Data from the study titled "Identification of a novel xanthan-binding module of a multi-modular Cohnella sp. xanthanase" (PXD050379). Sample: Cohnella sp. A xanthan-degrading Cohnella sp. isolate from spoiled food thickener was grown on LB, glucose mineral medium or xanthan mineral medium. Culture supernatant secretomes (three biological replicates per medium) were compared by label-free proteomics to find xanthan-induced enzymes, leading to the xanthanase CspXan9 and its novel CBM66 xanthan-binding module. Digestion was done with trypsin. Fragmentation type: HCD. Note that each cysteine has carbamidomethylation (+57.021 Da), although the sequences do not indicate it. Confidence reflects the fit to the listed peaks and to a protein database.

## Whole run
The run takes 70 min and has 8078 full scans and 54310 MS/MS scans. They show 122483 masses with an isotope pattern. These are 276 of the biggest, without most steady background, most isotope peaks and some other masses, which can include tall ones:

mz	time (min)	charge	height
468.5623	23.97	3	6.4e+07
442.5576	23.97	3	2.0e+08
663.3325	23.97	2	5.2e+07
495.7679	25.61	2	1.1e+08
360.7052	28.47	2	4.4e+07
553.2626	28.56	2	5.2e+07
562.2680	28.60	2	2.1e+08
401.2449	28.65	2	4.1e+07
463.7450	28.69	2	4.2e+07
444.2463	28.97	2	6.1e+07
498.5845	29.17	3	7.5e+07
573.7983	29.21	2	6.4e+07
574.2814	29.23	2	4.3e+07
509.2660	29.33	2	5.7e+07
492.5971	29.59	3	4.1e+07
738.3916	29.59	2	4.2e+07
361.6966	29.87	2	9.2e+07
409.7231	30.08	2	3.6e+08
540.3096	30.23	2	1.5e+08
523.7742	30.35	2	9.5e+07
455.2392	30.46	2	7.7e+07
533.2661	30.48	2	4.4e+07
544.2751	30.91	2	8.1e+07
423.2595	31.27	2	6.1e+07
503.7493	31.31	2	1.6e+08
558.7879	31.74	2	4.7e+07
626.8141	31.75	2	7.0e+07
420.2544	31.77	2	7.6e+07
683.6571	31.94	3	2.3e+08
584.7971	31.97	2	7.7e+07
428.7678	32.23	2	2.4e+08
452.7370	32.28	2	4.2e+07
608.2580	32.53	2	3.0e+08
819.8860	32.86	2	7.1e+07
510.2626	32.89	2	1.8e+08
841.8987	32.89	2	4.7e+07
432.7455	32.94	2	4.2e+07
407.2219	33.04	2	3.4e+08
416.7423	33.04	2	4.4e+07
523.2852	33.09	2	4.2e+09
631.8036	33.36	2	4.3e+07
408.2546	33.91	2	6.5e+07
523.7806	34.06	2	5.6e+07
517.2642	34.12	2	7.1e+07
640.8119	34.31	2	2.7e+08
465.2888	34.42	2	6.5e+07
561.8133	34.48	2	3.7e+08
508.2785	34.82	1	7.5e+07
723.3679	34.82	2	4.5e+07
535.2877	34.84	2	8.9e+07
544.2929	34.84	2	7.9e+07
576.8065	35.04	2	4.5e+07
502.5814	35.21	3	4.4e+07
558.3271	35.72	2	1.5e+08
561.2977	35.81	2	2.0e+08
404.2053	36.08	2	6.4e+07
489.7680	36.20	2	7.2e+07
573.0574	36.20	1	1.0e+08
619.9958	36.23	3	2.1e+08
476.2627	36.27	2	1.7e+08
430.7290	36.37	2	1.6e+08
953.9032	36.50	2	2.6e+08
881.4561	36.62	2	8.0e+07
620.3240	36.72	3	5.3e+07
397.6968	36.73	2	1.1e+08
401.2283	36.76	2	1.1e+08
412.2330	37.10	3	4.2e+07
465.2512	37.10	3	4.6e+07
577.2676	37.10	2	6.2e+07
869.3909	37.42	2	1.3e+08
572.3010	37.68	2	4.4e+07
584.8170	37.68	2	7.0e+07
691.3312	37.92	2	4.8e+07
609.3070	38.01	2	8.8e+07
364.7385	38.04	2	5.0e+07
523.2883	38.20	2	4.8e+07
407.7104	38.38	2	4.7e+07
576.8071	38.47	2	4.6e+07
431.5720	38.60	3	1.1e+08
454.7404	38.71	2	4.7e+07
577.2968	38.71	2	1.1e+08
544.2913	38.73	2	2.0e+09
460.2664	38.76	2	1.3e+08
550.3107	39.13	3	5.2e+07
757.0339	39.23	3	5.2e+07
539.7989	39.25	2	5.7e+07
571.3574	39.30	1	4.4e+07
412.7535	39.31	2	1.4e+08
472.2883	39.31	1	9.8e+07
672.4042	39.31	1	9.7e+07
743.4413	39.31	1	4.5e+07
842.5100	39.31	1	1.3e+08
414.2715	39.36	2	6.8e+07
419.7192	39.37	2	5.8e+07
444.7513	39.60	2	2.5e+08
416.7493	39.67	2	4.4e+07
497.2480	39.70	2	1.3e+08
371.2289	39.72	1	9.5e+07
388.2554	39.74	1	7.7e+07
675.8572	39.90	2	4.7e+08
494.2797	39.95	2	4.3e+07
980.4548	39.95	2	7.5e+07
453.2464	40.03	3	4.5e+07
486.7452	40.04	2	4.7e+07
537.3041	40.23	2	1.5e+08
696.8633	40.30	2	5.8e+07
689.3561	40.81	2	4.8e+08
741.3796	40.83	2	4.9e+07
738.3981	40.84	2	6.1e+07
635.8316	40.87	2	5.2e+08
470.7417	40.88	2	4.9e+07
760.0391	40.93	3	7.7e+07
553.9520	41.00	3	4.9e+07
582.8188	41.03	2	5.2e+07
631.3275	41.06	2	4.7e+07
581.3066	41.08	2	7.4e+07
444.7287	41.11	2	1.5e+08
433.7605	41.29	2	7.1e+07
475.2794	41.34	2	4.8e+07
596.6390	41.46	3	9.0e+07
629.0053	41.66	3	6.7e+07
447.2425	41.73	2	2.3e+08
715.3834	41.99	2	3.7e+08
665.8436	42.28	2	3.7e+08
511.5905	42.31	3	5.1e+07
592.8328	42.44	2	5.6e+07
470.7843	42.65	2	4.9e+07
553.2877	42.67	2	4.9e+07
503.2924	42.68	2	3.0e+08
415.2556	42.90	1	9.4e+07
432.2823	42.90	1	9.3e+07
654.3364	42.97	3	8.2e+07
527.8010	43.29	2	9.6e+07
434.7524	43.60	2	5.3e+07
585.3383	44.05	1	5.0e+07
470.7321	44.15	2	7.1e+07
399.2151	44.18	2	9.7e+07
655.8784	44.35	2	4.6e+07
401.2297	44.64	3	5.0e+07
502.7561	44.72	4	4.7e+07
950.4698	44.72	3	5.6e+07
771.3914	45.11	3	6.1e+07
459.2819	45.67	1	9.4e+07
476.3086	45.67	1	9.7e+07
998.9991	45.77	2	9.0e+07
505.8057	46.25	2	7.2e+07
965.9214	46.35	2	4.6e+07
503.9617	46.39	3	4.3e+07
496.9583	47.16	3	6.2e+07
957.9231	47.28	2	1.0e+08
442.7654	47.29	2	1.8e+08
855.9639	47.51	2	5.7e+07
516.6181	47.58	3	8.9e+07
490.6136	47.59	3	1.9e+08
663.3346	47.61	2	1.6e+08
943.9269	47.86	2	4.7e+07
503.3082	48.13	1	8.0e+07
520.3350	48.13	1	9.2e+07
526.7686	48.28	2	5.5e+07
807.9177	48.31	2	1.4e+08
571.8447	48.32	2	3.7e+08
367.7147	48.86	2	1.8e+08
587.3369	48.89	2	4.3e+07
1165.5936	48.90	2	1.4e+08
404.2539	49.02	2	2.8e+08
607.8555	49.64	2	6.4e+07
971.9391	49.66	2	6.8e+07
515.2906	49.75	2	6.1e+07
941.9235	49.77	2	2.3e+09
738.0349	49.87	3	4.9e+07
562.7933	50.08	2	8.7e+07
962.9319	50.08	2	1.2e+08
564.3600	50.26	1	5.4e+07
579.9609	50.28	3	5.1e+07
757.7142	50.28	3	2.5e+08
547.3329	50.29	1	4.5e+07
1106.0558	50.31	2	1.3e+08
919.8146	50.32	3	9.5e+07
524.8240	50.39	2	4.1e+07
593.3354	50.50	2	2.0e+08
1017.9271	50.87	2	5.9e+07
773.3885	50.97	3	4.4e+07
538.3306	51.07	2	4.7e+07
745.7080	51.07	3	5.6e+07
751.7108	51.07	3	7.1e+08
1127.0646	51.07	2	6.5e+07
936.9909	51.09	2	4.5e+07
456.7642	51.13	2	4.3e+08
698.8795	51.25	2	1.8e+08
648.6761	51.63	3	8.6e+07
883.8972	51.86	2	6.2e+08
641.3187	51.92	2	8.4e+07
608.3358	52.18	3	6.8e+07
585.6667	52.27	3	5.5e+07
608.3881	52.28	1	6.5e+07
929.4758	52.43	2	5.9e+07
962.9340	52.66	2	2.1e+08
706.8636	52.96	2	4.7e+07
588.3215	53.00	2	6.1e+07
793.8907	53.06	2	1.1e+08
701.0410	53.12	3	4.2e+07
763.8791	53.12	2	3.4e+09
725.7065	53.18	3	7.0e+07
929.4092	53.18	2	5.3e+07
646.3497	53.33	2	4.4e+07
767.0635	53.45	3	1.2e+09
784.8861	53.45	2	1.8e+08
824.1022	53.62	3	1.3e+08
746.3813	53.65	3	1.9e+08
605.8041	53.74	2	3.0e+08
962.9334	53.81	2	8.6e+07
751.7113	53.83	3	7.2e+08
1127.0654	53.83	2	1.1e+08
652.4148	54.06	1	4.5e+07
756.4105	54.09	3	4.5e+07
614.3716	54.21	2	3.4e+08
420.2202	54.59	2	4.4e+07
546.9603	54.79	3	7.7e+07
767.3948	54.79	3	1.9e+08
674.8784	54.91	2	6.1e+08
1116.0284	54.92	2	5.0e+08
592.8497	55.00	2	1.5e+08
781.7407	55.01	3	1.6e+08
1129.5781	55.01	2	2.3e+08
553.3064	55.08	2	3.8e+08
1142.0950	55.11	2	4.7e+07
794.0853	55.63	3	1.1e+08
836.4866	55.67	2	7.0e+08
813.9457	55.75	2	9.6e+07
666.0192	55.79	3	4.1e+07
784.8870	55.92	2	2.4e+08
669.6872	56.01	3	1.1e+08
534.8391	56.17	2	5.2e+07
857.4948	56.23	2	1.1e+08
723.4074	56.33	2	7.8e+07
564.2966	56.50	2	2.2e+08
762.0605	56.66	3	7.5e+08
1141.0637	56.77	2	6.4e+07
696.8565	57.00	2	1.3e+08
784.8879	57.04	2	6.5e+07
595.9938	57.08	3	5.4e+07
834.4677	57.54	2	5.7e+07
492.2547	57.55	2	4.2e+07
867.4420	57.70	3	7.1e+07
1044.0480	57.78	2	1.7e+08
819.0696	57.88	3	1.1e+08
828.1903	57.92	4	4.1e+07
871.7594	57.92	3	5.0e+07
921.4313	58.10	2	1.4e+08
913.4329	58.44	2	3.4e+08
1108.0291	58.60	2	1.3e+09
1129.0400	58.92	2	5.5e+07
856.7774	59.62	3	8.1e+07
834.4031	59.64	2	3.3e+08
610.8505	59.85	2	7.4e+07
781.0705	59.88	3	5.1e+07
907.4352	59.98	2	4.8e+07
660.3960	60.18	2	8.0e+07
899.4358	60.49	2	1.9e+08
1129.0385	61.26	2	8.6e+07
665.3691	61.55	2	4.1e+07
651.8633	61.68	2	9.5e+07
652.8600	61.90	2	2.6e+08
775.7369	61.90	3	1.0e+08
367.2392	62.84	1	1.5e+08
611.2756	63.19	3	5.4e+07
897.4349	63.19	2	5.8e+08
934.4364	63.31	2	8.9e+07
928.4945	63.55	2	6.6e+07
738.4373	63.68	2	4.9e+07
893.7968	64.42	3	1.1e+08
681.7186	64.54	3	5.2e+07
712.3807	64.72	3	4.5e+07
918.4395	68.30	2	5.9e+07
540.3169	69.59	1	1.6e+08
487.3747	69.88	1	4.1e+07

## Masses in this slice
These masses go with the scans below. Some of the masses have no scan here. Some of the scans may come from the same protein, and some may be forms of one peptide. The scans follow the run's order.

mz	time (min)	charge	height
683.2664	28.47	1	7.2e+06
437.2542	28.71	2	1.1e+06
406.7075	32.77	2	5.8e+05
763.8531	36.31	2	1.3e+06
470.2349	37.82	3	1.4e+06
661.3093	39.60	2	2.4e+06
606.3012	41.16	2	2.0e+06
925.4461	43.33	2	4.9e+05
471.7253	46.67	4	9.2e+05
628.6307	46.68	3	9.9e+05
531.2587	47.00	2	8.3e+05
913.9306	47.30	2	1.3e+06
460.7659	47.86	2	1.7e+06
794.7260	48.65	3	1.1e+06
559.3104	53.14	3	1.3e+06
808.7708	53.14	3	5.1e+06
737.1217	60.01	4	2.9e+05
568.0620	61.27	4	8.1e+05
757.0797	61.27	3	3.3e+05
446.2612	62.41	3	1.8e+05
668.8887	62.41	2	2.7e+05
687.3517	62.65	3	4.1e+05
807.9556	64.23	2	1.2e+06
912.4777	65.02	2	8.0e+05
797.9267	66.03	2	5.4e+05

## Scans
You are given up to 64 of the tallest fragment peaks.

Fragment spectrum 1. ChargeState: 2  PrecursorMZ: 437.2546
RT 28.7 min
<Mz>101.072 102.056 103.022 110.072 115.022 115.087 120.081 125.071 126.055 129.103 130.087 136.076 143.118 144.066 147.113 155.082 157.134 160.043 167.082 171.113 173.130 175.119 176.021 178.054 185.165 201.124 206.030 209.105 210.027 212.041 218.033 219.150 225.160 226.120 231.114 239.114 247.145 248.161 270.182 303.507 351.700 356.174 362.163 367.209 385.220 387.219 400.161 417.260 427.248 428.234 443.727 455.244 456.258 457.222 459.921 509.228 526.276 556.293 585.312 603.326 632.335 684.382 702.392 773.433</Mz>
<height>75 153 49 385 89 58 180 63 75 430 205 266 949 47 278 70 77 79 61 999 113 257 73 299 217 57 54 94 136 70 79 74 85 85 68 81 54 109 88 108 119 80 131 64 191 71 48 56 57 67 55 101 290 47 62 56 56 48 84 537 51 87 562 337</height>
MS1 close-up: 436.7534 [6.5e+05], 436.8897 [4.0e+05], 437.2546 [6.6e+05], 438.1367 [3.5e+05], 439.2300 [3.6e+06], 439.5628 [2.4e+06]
Identified fragments:
147.113  y1
248.161  y2
385.220  y3
456.258  y4
603.326  y5
702.392  y6
351.700  y6++
773.433  y7
387.219  y7++
171.113  b2
270.182  b3
129.103  y1-H2O
130.087  y1-NH3
367.209  y3-H2O
585.312  y5-H2O
684.382  y6-H2O
143.118  a2
209.105  internal AH
219.150  internal VF-CO
239.114  internal HT
247.145  internal VF
356.174  internal FAH
455.244  internal VFAH
457.222  internal FAHT
110.072  immonium H
120.081  immonium F
Interpretation: VAVFAHTK with an M+1 precursor
Chance of being right: 0.99

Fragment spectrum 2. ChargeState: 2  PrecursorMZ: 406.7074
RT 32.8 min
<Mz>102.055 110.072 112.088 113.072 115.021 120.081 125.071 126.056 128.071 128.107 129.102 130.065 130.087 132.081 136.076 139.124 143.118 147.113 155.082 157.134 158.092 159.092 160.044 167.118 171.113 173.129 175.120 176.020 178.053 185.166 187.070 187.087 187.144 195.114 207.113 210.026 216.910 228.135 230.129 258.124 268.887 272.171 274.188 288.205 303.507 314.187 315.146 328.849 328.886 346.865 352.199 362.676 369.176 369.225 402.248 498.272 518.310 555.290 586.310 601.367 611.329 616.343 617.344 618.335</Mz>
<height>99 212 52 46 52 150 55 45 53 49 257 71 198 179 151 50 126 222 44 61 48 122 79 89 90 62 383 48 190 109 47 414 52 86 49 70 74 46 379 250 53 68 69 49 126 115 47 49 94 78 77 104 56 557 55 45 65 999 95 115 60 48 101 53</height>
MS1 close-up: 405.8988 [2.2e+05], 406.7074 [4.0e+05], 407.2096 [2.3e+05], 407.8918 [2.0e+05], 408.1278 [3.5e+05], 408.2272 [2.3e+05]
Identified fragments:
175.120  y1
272.171  y2
369.225  y3
498.272  y4
555.290  y5
258.124  b2
315.146  b3
158.092  y1-NH3
352.199  y3-NH3
362.676  y6-NH3++
230.129  a2
102.055  immonium E
112.088  immonium R-NH3
159.092  immonium W
Interpretation: AWGEPPR
Chance of being right: 0.95

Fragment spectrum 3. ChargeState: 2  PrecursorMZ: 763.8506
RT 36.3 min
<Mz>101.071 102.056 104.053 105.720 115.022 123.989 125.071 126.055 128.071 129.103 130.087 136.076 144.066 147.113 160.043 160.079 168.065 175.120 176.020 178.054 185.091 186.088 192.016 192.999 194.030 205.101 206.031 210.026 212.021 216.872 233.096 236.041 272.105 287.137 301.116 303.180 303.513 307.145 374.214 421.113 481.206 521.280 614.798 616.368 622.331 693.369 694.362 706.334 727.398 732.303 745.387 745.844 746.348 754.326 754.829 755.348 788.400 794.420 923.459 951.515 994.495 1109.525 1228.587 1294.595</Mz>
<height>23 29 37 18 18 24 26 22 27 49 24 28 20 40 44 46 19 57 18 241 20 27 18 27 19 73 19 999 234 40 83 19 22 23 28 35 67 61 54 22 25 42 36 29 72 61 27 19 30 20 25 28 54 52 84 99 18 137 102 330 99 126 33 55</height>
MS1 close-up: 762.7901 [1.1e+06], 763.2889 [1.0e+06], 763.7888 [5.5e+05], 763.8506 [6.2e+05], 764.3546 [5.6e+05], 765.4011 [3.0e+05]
Identified fragments:
175.120  y1
303.180  y2
374.214  y3
521.280  y4
622.331  y5
693.369  y6
794.420  y7
923.459  y8
994.495  y9
1109.525  y10
1294.595  y12
233.096  b2
272.105  b3-H2O
205.101  a2
287.137  internal TGQ
301.116  internal GQD
101.071  immonium Q
102.056  immonium E
104.053  immonium M
Interpretation: MTGQDAETATFAQR
Chance of being right: 0.99

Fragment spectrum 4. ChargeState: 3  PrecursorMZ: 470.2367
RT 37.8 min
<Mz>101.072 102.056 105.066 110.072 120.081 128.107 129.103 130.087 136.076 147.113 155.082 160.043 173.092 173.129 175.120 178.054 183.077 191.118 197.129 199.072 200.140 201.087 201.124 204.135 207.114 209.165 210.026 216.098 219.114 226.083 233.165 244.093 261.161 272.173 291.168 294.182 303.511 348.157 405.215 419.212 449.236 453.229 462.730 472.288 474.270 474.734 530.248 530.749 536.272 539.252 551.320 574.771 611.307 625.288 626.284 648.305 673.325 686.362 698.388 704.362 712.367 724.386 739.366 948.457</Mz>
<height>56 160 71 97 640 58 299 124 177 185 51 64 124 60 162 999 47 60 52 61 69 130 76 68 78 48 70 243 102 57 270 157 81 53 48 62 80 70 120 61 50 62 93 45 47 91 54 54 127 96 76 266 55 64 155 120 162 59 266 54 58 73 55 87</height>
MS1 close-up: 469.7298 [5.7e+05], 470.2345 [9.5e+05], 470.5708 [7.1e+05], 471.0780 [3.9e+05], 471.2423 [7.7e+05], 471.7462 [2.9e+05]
Identified fragments:
147.113  y1
204.135  y2
291.168  y3
449.236  y5
536.272  y6
673.325  y7
948.457  y9
474.734  y9++
539.252  y10++
574.771  y11++
648.305  y12++
261.161  b2
129.103  y1-H2O
130.087  y1-NH3
530.248  y10-H2O++
233.165  a2
348.157  internal FAE
101.072  immonium Q
102.056  immonium E
110.072  immonium H
120.081  immonium F
530.749  y10-H2O++ M+1
Interpretation: IFAEFQHSASSGK
Chance of being right: 0.99

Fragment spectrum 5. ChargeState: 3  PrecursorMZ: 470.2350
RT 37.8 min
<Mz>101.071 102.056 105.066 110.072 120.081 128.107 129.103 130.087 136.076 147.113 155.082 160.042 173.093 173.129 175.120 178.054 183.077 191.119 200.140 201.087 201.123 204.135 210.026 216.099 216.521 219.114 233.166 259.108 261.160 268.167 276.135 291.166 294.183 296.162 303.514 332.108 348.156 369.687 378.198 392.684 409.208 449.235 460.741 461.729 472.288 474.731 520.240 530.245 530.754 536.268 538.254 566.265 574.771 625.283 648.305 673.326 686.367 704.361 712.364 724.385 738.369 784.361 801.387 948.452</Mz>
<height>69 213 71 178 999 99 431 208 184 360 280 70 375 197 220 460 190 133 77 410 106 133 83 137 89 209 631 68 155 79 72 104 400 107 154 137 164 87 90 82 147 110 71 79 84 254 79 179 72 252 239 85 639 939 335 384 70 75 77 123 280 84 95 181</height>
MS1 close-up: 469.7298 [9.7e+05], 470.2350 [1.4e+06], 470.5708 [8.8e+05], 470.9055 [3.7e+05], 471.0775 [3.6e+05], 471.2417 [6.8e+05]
Same precursor as scan 4 and at about the same time. Shared peaks include that scan's y3, y5, y6, y7, y9, y9++, y11++ and y12++.
Identified fragments:
147.113  y1
204.135  y2
291.166  y3
378.198  y4
449.235  y5
536.268  y6
673.326  y7
801.387  y8
948.452  y9
474.731  y9++
574.771  y11++
648.305  y12++
261.160  b2
129.103  y1-H2O
130.087  y1-NH3
784.361  y8-NH3
392.684  y8-NH3++
530.245  y10-H2O++
233.166  a2
173.093  internal AE-CO
183.077  internal AE-H2O
191.119  internal FA-CO
201.087  internal AE
219.114  internal FA
276.135  internal FQ
348.156  internal FAE
101.071  immonium Q
102.056  immonium E
110.072  immonium H
120.081  immonium F
Interpretation: IFAEFQHSASSGK
Chance of being right: 0.99

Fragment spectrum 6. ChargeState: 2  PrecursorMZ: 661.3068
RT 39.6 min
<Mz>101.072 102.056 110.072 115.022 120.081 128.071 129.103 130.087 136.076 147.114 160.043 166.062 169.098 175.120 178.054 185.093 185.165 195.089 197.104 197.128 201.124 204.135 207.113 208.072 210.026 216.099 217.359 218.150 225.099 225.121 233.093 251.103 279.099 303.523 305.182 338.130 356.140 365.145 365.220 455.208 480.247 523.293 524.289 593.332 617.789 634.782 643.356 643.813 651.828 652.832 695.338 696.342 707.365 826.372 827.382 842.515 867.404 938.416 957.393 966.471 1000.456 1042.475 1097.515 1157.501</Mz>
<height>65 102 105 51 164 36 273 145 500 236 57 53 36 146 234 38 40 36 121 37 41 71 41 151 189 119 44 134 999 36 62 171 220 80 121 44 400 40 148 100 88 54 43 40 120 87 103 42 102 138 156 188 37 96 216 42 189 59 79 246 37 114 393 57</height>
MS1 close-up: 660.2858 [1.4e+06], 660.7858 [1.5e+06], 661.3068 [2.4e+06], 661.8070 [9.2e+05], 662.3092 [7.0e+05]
Identified fragments:
147.114  y1
218.150  y2
365.220  y3
480.247  y4
593.332  y5
867.404  y7
966.471  y8
1097.515  y9
617.789  y10++
225.099  b2
356.140  b3
455.208  b4
365.145  b6++
957.393  b8
129.103  y1-H2O
130.087  y1-NH3
201.124  y2-NH3
338.130  b3-H2O
1157.501  b10-H2O
197.104  a2
110.072  immonium H
120.081  immonium F
Interpretation: SHMVCNIDFAK
Chance of being right: 0.99

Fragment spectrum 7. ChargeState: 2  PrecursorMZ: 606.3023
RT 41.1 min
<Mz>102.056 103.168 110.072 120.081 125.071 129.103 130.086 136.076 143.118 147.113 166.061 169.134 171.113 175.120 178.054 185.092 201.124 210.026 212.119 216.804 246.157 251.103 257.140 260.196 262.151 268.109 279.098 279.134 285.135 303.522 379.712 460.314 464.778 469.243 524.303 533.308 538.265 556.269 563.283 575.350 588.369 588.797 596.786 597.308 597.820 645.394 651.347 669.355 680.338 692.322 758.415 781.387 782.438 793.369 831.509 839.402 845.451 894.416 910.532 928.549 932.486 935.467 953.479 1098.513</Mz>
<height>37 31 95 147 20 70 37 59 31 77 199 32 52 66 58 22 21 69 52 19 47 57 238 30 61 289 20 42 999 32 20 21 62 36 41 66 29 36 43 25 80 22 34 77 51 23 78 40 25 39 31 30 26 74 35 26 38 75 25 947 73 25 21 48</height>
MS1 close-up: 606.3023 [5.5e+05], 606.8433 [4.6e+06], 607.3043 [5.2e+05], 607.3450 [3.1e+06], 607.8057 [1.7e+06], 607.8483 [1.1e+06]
Identified fragments: no ion series assigned
Interpretation: no confident match

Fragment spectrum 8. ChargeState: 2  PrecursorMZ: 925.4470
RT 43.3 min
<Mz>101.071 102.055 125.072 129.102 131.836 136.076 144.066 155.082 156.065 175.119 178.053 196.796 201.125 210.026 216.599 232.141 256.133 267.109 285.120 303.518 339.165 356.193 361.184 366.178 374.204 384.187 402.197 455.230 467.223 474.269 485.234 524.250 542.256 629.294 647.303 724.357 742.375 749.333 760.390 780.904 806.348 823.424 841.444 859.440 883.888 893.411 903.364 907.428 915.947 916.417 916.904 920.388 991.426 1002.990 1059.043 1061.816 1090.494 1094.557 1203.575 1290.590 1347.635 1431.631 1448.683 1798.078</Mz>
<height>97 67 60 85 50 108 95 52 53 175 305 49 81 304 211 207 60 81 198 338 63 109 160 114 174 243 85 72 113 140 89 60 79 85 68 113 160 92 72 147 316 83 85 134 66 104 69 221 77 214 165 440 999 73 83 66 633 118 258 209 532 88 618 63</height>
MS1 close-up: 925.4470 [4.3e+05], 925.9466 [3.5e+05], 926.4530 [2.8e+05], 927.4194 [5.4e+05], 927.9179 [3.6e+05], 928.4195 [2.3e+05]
Identified fragments:
175.119  y1
232.141  y2
361.184  y3
474.269  y4
749.333  y6
806.348  y7
920.388  y8
991.426  y9
1090.494  y10
1203.575  y11
1347.635  y13
1448.683  y14
402.197  b5
647.303  b8
760.390  b9
859.440  b10
903.364  y8-NH3
285.120  b4-H2O
384.187  b5-H2O
485.234  b6-H2O
542.256  b7-H2O
629.294  b8-H2O
742.375  b9-H2O
841.444  b10-H2O
101.071  a2
374.204  a5
201.125  internal VT
102.055  immonium E
Interpretation: AGSSVTGSLVANGCDIEGR
Chance of being right: 0.99

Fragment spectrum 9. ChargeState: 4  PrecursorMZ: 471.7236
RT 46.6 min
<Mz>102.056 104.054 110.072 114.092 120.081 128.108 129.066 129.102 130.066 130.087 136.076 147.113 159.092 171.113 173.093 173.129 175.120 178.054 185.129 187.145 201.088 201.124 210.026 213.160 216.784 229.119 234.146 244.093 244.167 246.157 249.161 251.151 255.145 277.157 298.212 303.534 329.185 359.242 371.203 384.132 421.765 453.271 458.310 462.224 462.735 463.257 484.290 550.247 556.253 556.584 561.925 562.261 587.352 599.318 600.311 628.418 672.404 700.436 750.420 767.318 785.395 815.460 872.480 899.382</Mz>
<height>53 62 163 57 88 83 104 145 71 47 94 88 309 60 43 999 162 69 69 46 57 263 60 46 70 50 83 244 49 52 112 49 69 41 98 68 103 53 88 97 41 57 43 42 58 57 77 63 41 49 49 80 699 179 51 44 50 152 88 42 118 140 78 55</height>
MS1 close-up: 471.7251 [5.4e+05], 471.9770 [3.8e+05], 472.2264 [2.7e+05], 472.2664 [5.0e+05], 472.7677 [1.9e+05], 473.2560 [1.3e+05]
Identified fragments:
147.113  y1
234.146  y2
371.203  y3
484.290  y4
599.318  y5
785.395  y6
561.925  y15+++
201.124  b2
550.247  b11++
129.102  y1-H2O
130.087  y1-NH3
173.129  a2
384.132  internal MDH
104.054  immonium M
110.072  immonium H
159.092  immonium W
562.261  y15+++ M+1
Interpretation: SLMDHLGSGSNWDLHSK
Chance of being right: 0.90

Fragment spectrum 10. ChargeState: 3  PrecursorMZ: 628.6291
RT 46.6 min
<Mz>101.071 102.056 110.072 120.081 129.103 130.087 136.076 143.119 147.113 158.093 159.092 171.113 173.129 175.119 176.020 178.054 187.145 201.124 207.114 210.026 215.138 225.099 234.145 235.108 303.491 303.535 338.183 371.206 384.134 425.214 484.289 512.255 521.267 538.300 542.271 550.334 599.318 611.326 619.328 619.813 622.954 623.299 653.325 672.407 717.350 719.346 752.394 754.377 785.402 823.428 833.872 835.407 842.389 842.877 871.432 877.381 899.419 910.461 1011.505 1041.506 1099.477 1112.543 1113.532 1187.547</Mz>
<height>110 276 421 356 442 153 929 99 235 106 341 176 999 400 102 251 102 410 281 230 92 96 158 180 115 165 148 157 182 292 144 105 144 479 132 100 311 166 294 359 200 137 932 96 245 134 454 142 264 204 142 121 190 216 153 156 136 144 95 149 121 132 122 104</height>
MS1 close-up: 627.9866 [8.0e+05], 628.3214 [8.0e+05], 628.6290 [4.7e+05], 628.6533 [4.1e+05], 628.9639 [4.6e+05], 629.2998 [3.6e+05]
Same neutral mass as scan 9, at another charge and at about the same time. The peaks in common include that scan's b2, y1, y2, y3, y4, y5 and y6.
Identified fragments:
147.113  y1
234.145  y2
371.206  y3
484.289  y4
599.318  y5
785.402  y6
1187.547  y11
719.346  y13++
842.389  y15++
201.124  b2
1099.477  b11
129.103  y1-H2O
130.087  y1-NH3
833.872  y15-NH3++
173.129  a2
622.954  p-NH3+++
338.183  internal LHS
384.134  internal MDH
110.072  immonium H
159.092  immonium W
Interpretation: SLMDHLGSGSNWDLHSK
Chance of being right: 0.99

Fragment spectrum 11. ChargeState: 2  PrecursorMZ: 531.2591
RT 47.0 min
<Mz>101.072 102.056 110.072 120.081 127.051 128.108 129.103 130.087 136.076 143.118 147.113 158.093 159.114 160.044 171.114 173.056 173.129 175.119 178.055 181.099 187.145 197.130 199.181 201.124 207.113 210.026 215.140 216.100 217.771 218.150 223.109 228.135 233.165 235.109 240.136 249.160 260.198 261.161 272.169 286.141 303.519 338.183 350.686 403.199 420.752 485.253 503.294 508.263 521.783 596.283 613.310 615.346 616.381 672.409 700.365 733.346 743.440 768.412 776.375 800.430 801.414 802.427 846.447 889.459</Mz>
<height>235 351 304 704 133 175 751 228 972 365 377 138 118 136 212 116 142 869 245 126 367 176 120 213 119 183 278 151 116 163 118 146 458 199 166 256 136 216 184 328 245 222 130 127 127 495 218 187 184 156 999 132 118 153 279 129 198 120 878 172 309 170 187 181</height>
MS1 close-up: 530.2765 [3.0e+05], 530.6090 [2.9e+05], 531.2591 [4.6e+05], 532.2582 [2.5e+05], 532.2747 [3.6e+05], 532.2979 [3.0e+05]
Identified fragments:
175.119  y1
338.183  y2
485.253  y3
613.310  y4
776.375  y5
889.459  y6
173.056  b2
286.141  b3
158.093  y1-NH3
596.283  y4-NH3
101.072  immonium Q
120.081  immonium F
136.076  immonium Y
Interpretation: GDLYQFYR
Chance of being right: 0.99

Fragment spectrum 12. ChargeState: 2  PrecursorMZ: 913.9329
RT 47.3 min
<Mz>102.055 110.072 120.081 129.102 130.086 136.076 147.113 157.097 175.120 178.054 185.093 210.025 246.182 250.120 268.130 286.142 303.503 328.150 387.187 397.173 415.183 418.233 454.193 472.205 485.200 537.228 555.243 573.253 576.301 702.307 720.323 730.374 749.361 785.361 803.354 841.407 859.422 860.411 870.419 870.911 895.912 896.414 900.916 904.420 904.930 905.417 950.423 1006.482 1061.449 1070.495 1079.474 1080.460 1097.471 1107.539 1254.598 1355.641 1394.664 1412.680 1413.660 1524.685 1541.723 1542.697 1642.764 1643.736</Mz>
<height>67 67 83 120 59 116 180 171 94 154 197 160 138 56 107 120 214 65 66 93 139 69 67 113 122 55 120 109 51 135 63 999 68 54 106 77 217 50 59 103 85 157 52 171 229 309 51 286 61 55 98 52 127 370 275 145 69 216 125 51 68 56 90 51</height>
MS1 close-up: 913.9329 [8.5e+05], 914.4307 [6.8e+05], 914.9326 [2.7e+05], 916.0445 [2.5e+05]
Identified fragments: no ion series assigned
Interpretation: unassigned

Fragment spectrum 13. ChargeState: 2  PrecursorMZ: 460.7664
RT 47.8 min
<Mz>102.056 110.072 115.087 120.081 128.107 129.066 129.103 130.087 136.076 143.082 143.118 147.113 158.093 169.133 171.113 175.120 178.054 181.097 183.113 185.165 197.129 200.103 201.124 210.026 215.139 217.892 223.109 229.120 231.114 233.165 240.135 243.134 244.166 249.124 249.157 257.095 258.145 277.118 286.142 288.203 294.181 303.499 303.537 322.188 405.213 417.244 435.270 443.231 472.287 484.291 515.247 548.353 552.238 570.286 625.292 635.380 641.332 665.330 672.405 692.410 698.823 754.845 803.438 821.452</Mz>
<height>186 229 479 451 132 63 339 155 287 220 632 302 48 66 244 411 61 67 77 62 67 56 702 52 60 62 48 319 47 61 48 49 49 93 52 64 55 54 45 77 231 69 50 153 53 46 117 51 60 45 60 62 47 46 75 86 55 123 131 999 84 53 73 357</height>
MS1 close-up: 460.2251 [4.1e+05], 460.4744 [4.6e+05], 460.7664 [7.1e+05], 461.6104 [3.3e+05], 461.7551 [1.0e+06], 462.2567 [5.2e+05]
Identified fragments:
175.120  y1
322.188  y2
435.270  y3
548.353  y4
635.380  y5
692.410  y6
821.452  y7
229.120  b2
286.142  b3
158.093  y1-NH3
803.438  y7-H2O
201.124  a2
258.145  a3
102.056  immonium E
120.081  immonium F
Interpretation: VEGSILFR
Chance of being right: 0.99

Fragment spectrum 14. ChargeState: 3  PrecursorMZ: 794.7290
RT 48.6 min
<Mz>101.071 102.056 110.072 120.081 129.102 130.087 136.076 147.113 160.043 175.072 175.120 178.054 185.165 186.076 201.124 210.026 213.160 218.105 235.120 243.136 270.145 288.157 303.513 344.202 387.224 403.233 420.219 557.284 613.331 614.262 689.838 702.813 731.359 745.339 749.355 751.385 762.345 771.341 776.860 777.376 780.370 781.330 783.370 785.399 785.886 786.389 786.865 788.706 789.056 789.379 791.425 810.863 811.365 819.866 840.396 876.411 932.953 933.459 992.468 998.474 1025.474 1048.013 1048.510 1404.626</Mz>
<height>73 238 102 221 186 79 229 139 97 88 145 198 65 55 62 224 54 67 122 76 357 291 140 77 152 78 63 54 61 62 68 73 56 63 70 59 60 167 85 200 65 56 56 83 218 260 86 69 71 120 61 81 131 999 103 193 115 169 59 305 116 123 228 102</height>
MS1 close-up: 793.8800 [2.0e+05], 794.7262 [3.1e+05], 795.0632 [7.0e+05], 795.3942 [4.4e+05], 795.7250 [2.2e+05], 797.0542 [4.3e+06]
Identified fragments:
175.120  y1
420.219  y4
557.284  y5
783.370  y7
840.396  y8
1025.474  y10
1404.626  y13
702.813  y13++
771.341  y14++
819.866  y15++
876.411  y16++
932.953  y17++
998.474  y18++
1048.013  y19++
175.072  b2
288.157  b3
387.224  b4
762.345  y14-H2O++
810.863  y15-H2O++
811.365  y15-NH3++
270.145  b3-H2O
613.331  b6-H2O
788.706  p-H2O+++
789.056  p-NH3+++
185.165  internal LV-CO
201.124  internal SL
213.160  internal LV
235.120  internal PH
344.202  internal LVM
614.262  internal PHSYE
101.071  immonium Q
102.056  immonium E
110.072  immonium H
136.076  immonium Y
933.459  y17++ M+1
1048.510  y19++ M+1
Interpretation: SSLVMLLPHSYEGQGPEHSSAR
Chance of being right: 0.99

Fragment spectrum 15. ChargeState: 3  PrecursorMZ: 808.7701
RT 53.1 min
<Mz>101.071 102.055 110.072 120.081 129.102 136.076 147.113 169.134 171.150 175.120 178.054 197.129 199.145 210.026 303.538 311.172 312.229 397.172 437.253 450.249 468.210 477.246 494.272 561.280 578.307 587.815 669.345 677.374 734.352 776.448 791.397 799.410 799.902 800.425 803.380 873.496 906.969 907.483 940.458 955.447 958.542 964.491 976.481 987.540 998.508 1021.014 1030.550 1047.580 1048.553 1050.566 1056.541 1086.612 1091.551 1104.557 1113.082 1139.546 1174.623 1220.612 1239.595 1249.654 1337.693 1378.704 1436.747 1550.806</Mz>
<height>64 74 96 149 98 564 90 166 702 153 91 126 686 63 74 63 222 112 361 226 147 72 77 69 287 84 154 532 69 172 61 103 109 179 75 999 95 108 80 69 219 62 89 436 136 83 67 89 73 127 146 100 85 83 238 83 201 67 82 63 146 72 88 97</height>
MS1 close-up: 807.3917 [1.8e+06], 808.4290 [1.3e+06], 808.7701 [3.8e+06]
Identified fragments:
175.120  y1
450.249  y4
578.307  y5
677.374  y6
776.448  y7
873.496  y8
437.253  y8++
987.540  y9
494.272  y9++
1086.612  y10
1249.654  y11
1378.704  y12
906.969  y16++
1021.014  y18++
1056.541  y19++
1113.082  y20++
199.145  b2
312.229  b3
1174.623  b11
587.815  b11++
1337.693  b12
669.345  b12++
1436.747  b13
1550.806  b14
561.280  y5-NH3
1104.557  y20-NH3++
171.150  a2
169.134  internal PV-CO
197.129  internal PV
311.172  internal VNP
101.071  immonium Q
102.055  immonium E
110.072  immonium H
120.081  immonium F
136.076  immonium Y
Interpretation: VVLANNPSHLEYVNPVVQGFAR with an M+1 precursor
Chance of being right: 0.99

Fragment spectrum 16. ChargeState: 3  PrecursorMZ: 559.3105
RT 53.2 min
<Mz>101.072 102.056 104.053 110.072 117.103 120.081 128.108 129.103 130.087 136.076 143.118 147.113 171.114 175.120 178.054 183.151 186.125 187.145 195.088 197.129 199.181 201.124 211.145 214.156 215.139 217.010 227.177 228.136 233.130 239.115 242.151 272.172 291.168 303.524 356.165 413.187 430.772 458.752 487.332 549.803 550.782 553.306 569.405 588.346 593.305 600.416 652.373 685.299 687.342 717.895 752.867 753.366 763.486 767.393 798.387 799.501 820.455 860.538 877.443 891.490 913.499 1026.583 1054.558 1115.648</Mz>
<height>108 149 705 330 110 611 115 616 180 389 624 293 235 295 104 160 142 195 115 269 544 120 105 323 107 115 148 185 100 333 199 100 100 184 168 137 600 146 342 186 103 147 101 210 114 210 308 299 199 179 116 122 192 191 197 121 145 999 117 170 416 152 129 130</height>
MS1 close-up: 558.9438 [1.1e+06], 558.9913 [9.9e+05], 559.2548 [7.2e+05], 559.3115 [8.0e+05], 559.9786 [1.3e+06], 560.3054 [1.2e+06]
Identified fragments:
175.120  y1
487.332  y4
600.416  y5
763.486  y6
860.538  y7
430.772  y7++
588.346  y10++
652.373  y12++
717.895  y13++
242.151  b2
356.165  b3-NH3
413.187  b4-NH3
685.299  b7-H2O
798.387  b8-H2O
101.072  a1
214.156  a2
553.306  p-H2O+++
104.053  immonium M
136.076  immonium Y
Interpretation: QLMGASDLPYIALKR
Chance of being right: 0.99

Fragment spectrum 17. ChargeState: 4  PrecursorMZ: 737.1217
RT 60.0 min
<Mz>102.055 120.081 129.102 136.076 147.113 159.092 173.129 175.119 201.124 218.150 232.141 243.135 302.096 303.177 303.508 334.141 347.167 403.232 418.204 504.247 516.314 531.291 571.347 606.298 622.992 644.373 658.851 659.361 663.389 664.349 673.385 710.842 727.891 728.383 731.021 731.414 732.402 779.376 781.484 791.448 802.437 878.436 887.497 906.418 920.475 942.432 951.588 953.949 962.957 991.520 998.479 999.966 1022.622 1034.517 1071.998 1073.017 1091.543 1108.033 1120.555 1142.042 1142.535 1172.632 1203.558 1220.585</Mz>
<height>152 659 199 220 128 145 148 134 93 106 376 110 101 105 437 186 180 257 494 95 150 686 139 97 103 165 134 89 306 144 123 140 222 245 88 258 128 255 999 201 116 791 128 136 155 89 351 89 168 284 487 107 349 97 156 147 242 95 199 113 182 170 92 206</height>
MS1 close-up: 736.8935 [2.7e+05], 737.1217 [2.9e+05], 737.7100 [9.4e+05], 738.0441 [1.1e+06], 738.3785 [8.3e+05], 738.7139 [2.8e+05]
Identified fragments:
175.119  y1
232.141  y2
347.167  y3
418.204  y4
531.291  y5
644.373  y6
731.414  y7
802.437  y8
906.418  b17++
962.957  b18++
998.479  b19++
1071.998  b20++
953.949  b18-H2O++
1142.042  b22-H2O++
1142.535  b22-NH3++
302.096  internal DGE
403.232  internal LAFA
102.055  immonium E
120.081  immonium F
159.092  immonium W
Interpretation: ASALNDGEKVDWSHAETLAFASILADGR with an M+1 precursor
Chance of being right: 0.90

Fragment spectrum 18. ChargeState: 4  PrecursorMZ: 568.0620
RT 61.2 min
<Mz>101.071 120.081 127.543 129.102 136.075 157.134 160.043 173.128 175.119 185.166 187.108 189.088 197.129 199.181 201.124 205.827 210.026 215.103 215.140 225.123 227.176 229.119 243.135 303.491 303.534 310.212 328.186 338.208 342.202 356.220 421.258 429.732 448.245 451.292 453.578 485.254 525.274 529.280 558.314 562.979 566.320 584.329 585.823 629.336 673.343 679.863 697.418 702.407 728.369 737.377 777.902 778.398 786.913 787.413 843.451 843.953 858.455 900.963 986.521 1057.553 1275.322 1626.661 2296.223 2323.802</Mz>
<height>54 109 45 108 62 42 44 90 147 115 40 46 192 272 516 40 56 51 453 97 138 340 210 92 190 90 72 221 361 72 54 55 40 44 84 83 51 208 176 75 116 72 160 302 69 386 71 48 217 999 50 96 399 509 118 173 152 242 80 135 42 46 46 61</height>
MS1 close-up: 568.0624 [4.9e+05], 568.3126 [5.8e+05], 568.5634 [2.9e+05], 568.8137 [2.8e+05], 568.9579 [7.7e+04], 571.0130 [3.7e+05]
Identified fragments:
175.119  y1
421.258  y3
558.314  y4
673.343  y5
225.123  y5+++
858.455  y7
429.732  y7++
986.521  y8
1057.553  y9
529.280  y9++
585.823  y10++
629.336  y11++
679.863  y12++
453.578  y12+++
737.377  y13++
786.913  y14++
843.451  y15++
900.963  y16++
243.135  b2
356.220  b3
584.329  b5
697.418  b6
485.254  y8-NH3++
728.369  y13-H2O++
777.902  y14-H2O++
778.398  y14-NH3++
338.208  b3-H2O
451.292  b4-H2O
566.320  b5-H2O
215.140  a2
173.128  internal SL-CO
187.108  internal VD-CO
189.088  internal TS
199.181  internal LL-CO
201.124  internal SL
215.103  internal VD
227.176  internal LL
229.119  internal LD
328.186  internal DLV
342.202  internal LLD
101.071  immonium Q
120.081  immonium F
787.413  y14++ M+1
843.953  y15++ M+1
Interpretation: ELLLDLVDTSLAQGKDHFVR
Chance of being right: 0.99

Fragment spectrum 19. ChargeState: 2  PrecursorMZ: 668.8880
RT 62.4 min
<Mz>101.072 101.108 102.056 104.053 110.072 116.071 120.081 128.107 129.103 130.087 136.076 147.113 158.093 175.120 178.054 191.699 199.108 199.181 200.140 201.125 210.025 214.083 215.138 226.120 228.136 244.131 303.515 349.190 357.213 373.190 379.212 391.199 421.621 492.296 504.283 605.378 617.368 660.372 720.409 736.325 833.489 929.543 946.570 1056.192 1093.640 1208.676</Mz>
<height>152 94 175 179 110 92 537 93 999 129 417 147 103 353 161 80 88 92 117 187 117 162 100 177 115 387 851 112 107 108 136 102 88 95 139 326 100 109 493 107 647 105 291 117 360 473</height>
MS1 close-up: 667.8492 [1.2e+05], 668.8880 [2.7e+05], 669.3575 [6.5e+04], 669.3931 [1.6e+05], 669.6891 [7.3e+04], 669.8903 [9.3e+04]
Identified fragments:
175.120  y1
379.212  y3
492.296  y4
605.378  y5
720.409  y6
833.489  y7
946.570  y8
1093.640  y9
1208.676  y10
244.131  b2
391.199  b3
504.283  b4
617.368  b5
158.093  y1-NH3
929.543  y8-NH3
226.120  b2-H2O
373.190  b3-H2O
101.108  a1
660.372  p-NH3++
120.081  immonium F
Interpretation: KDFLIDLIGFR
Chance of being right: 0.99

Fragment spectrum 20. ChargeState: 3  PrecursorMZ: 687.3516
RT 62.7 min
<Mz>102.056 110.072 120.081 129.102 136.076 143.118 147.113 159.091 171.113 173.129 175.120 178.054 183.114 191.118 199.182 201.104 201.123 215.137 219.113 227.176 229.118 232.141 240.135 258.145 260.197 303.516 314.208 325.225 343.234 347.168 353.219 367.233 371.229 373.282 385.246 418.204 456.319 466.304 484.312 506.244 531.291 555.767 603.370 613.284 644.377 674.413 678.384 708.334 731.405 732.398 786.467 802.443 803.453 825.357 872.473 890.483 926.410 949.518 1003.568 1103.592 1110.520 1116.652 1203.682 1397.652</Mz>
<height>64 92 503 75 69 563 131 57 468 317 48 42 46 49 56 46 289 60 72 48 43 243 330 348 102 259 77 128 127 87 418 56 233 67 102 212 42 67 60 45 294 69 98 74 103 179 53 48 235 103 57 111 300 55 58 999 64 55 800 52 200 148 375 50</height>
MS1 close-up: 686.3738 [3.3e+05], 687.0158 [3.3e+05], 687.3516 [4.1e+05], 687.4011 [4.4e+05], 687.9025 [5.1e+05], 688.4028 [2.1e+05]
Identified fragments:
175.120  y1
232.141  y2
347.168  y3
418.204  y4
531.291  y5
644.377  y6
731.405  y7
802.443  y8
949.518  y9
825.357  b7
926.410  b8
1110.520  b10
555.767  b10++
708.334  b13++
1397.652  b13-H2O
314.208  internal SIL
385.246  internal ASIL
102.056  immonium E
110.072  immonium H
120.081  immonium F
159.091  immonium W
803.453  y8 M+1
Interpretation: VDWSHAETLAFASILADGR with an M+1 precursor
Chance of being right: 0.99

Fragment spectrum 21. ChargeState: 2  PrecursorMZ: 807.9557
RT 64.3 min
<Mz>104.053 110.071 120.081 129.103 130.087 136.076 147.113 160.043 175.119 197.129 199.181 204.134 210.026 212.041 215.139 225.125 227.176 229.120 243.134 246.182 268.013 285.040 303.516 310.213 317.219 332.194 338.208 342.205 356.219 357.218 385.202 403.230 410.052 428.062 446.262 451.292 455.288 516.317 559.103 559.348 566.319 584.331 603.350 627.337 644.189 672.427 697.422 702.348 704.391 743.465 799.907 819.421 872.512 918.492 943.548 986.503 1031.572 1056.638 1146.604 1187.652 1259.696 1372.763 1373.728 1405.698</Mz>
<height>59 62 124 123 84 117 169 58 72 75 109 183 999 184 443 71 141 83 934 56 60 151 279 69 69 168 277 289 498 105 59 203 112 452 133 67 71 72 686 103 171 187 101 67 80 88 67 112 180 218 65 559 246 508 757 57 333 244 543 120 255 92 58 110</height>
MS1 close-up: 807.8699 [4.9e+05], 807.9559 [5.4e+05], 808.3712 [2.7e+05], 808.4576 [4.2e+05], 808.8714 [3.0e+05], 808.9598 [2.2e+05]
Relative to scan 18, this peptide measures about 654.32 Da lighter. Recurring here: scan 18's b2, b3, b5 and b6. Moved by the same mass: that scan's y7 to 204.134 (y2 here), y8 to 332.194 (y3 here), y9 to 403.230 (y4 here).
Identified fragments:
147.113  y1
204.134  y2
332.194  y3
403.230  y4
516.317  y5
603.350  y6
704.391  y7
819.421  y8
918.492  y9
1031.572  y10
1146.604  y11
1259.696  y12
1372.763  y13
243.134  b2
356.219  b3
584.331  b5
697.422  b6
129.103  y1-H2O
130.087  y1-NH3
225.125  b2-H2O
338.208  b3-H2O
451.292  b4-H2O
566.319  b5-H2O
215.139  a2
199.181  internal LL-CO
227.176  internal LL
229.120  internal LD
342.205  internal LLD
455.288  internal LLLD
Interpretation: ELLLDLVDTSLAQGK
Chance of being right: 0.99

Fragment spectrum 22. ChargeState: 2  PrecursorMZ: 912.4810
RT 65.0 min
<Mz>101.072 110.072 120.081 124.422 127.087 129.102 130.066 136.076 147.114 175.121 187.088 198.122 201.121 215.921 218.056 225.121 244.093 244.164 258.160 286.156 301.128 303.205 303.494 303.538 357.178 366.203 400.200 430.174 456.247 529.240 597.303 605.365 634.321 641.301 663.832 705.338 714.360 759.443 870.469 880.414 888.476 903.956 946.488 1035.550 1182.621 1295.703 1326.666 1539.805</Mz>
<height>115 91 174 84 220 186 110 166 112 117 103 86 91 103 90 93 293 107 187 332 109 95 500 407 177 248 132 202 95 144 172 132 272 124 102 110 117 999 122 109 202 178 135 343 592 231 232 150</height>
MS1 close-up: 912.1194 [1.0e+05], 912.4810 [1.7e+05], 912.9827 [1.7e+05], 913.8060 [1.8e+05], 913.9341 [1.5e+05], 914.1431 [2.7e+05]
Identified fragments:
147.114  y1
605.365  y5
759.443  y7
888.476  y8
1035.550  y9
1182.621  y10
1295.703  y11
286.156  b2
400.200  b3
529.240  b4
129.102  y1-H2O
870.469  y8-H2O
258.160  a2
903.956  p-NH3++
244.093  internal NE
301.128  internal WN
357.178  internal NEL
430.174  internal WNE
120.081  immonium F
Interpretation: VWNELFFEPGPIFTK
Chance of being right: 0.99

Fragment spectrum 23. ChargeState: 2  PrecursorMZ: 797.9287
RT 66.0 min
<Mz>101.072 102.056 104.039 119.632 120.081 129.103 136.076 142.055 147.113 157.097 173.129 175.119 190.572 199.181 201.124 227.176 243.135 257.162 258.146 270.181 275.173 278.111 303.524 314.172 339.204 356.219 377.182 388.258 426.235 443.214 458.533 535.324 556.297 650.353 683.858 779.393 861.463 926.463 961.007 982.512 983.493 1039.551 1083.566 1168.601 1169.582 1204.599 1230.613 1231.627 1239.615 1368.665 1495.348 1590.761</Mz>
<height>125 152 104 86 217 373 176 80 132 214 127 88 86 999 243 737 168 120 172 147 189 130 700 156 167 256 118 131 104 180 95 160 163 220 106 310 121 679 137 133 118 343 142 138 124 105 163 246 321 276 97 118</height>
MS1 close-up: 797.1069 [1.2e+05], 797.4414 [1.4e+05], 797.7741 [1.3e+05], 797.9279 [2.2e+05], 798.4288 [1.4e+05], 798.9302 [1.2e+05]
Identified fragments:
147.113  y1
275.173  y2
388.258  y3
535.324  y4
650.353  y5
779.393  y6
926.463  y7
1039.551  y8
1168.601  y9
1239.615  y10
1368.665  y11
227.176  b2
356.219  b3
556.297  b5
129.103  y1-H2O
257.162  y2-H2O
258.146  y2-NH3
199.181  a2
243.135  internal LE
314.172  internal LEA
443.214  internal LEAE
101.072  immonium Q
102.056  immonium E
120.081  immonium F
Interpretation: LLEAELFEDFLQK
Chance of being right: 0.99

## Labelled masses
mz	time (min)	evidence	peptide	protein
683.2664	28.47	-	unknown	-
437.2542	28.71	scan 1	VAVFAHTK with an M+1 precursor	glgD
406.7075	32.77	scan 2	AWGEPPR	odhA
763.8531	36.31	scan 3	MTGQDAETATFAQR	odhA
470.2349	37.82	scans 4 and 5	IFAEFQHSASSGK	odhA
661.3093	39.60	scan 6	SHMVCNIDFAK	glgD
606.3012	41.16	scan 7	unknown	-
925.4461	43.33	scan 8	AGSSVTGSLVANGCDIEGR	glgD
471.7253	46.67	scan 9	SLMDHLGSGSNWDLHSK	glgD
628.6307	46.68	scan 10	SLMDHLGSGSNWDLHSK	glgD
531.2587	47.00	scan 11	GDLYQFYR	glgD
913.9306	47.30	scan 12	unknown	-
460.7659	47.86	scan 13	VEGSILFR	glgD
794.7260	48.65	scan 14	SSLVMLLPHSYEGQGPEHSSAR	odhA
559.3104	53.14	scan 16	QLMGASDLPYIALKR	glgD
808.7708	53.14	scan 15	VVLANNPSHLEYVNPVVQGFAR with an M+1 precursor	odhA
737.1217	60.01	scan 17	ASALNDGEKVDWSHAETLAFASILADGR with an M+1 precursor	odhA
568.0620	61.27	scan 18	ELLLDLVDTSLAQGKDHFVR	glgD
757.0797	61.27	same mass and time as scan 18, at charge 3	ELLLDLVDTSLAQGKDHFVR	glgD
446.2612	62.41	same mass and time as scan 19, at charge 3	KDFLIDLIGFR	odhA
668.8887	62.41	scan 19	KDFLIDLIGFR	odhA
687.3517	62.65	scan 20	VDWSHAETLAFASILADGR with an M+1 precursor	odhA
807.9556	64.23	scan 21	ELLLDLVDTSLAQGK	glgD
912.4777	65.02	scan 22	VWNELFFEPGPIFTK	glgD
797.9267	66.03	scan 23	LLEAELFEDFLQK	odhA

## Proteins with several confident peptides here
- Scans 1, 6, 8, 9, 10, 11, 13, 16, 18, 21 and 22: 10 peptides of Glucose-1-phosphate adenylyltransferase subunit GlgD (glgD, A0ABT6TEQ2, Cohnella hashimotonis). These scans cover residues 54-61, 64-80, 100-107, 125-135, 198-217, 259-273, 284-310 and 353-367 of its 370 residues.
- Scans 2, 3, 4, 5, 14, 15, 17, 19, 20 and 23: 9 peptides of 2-oxoglutarate dehydrogenase E1 component (odhA, A0ABT6TET2, Cohnella hashimotonis). These scans cover residues 47-53, 198-210, 269-281, 319-340, 455-465, 590-617, 621-634 and 720-741 of its 957 residues.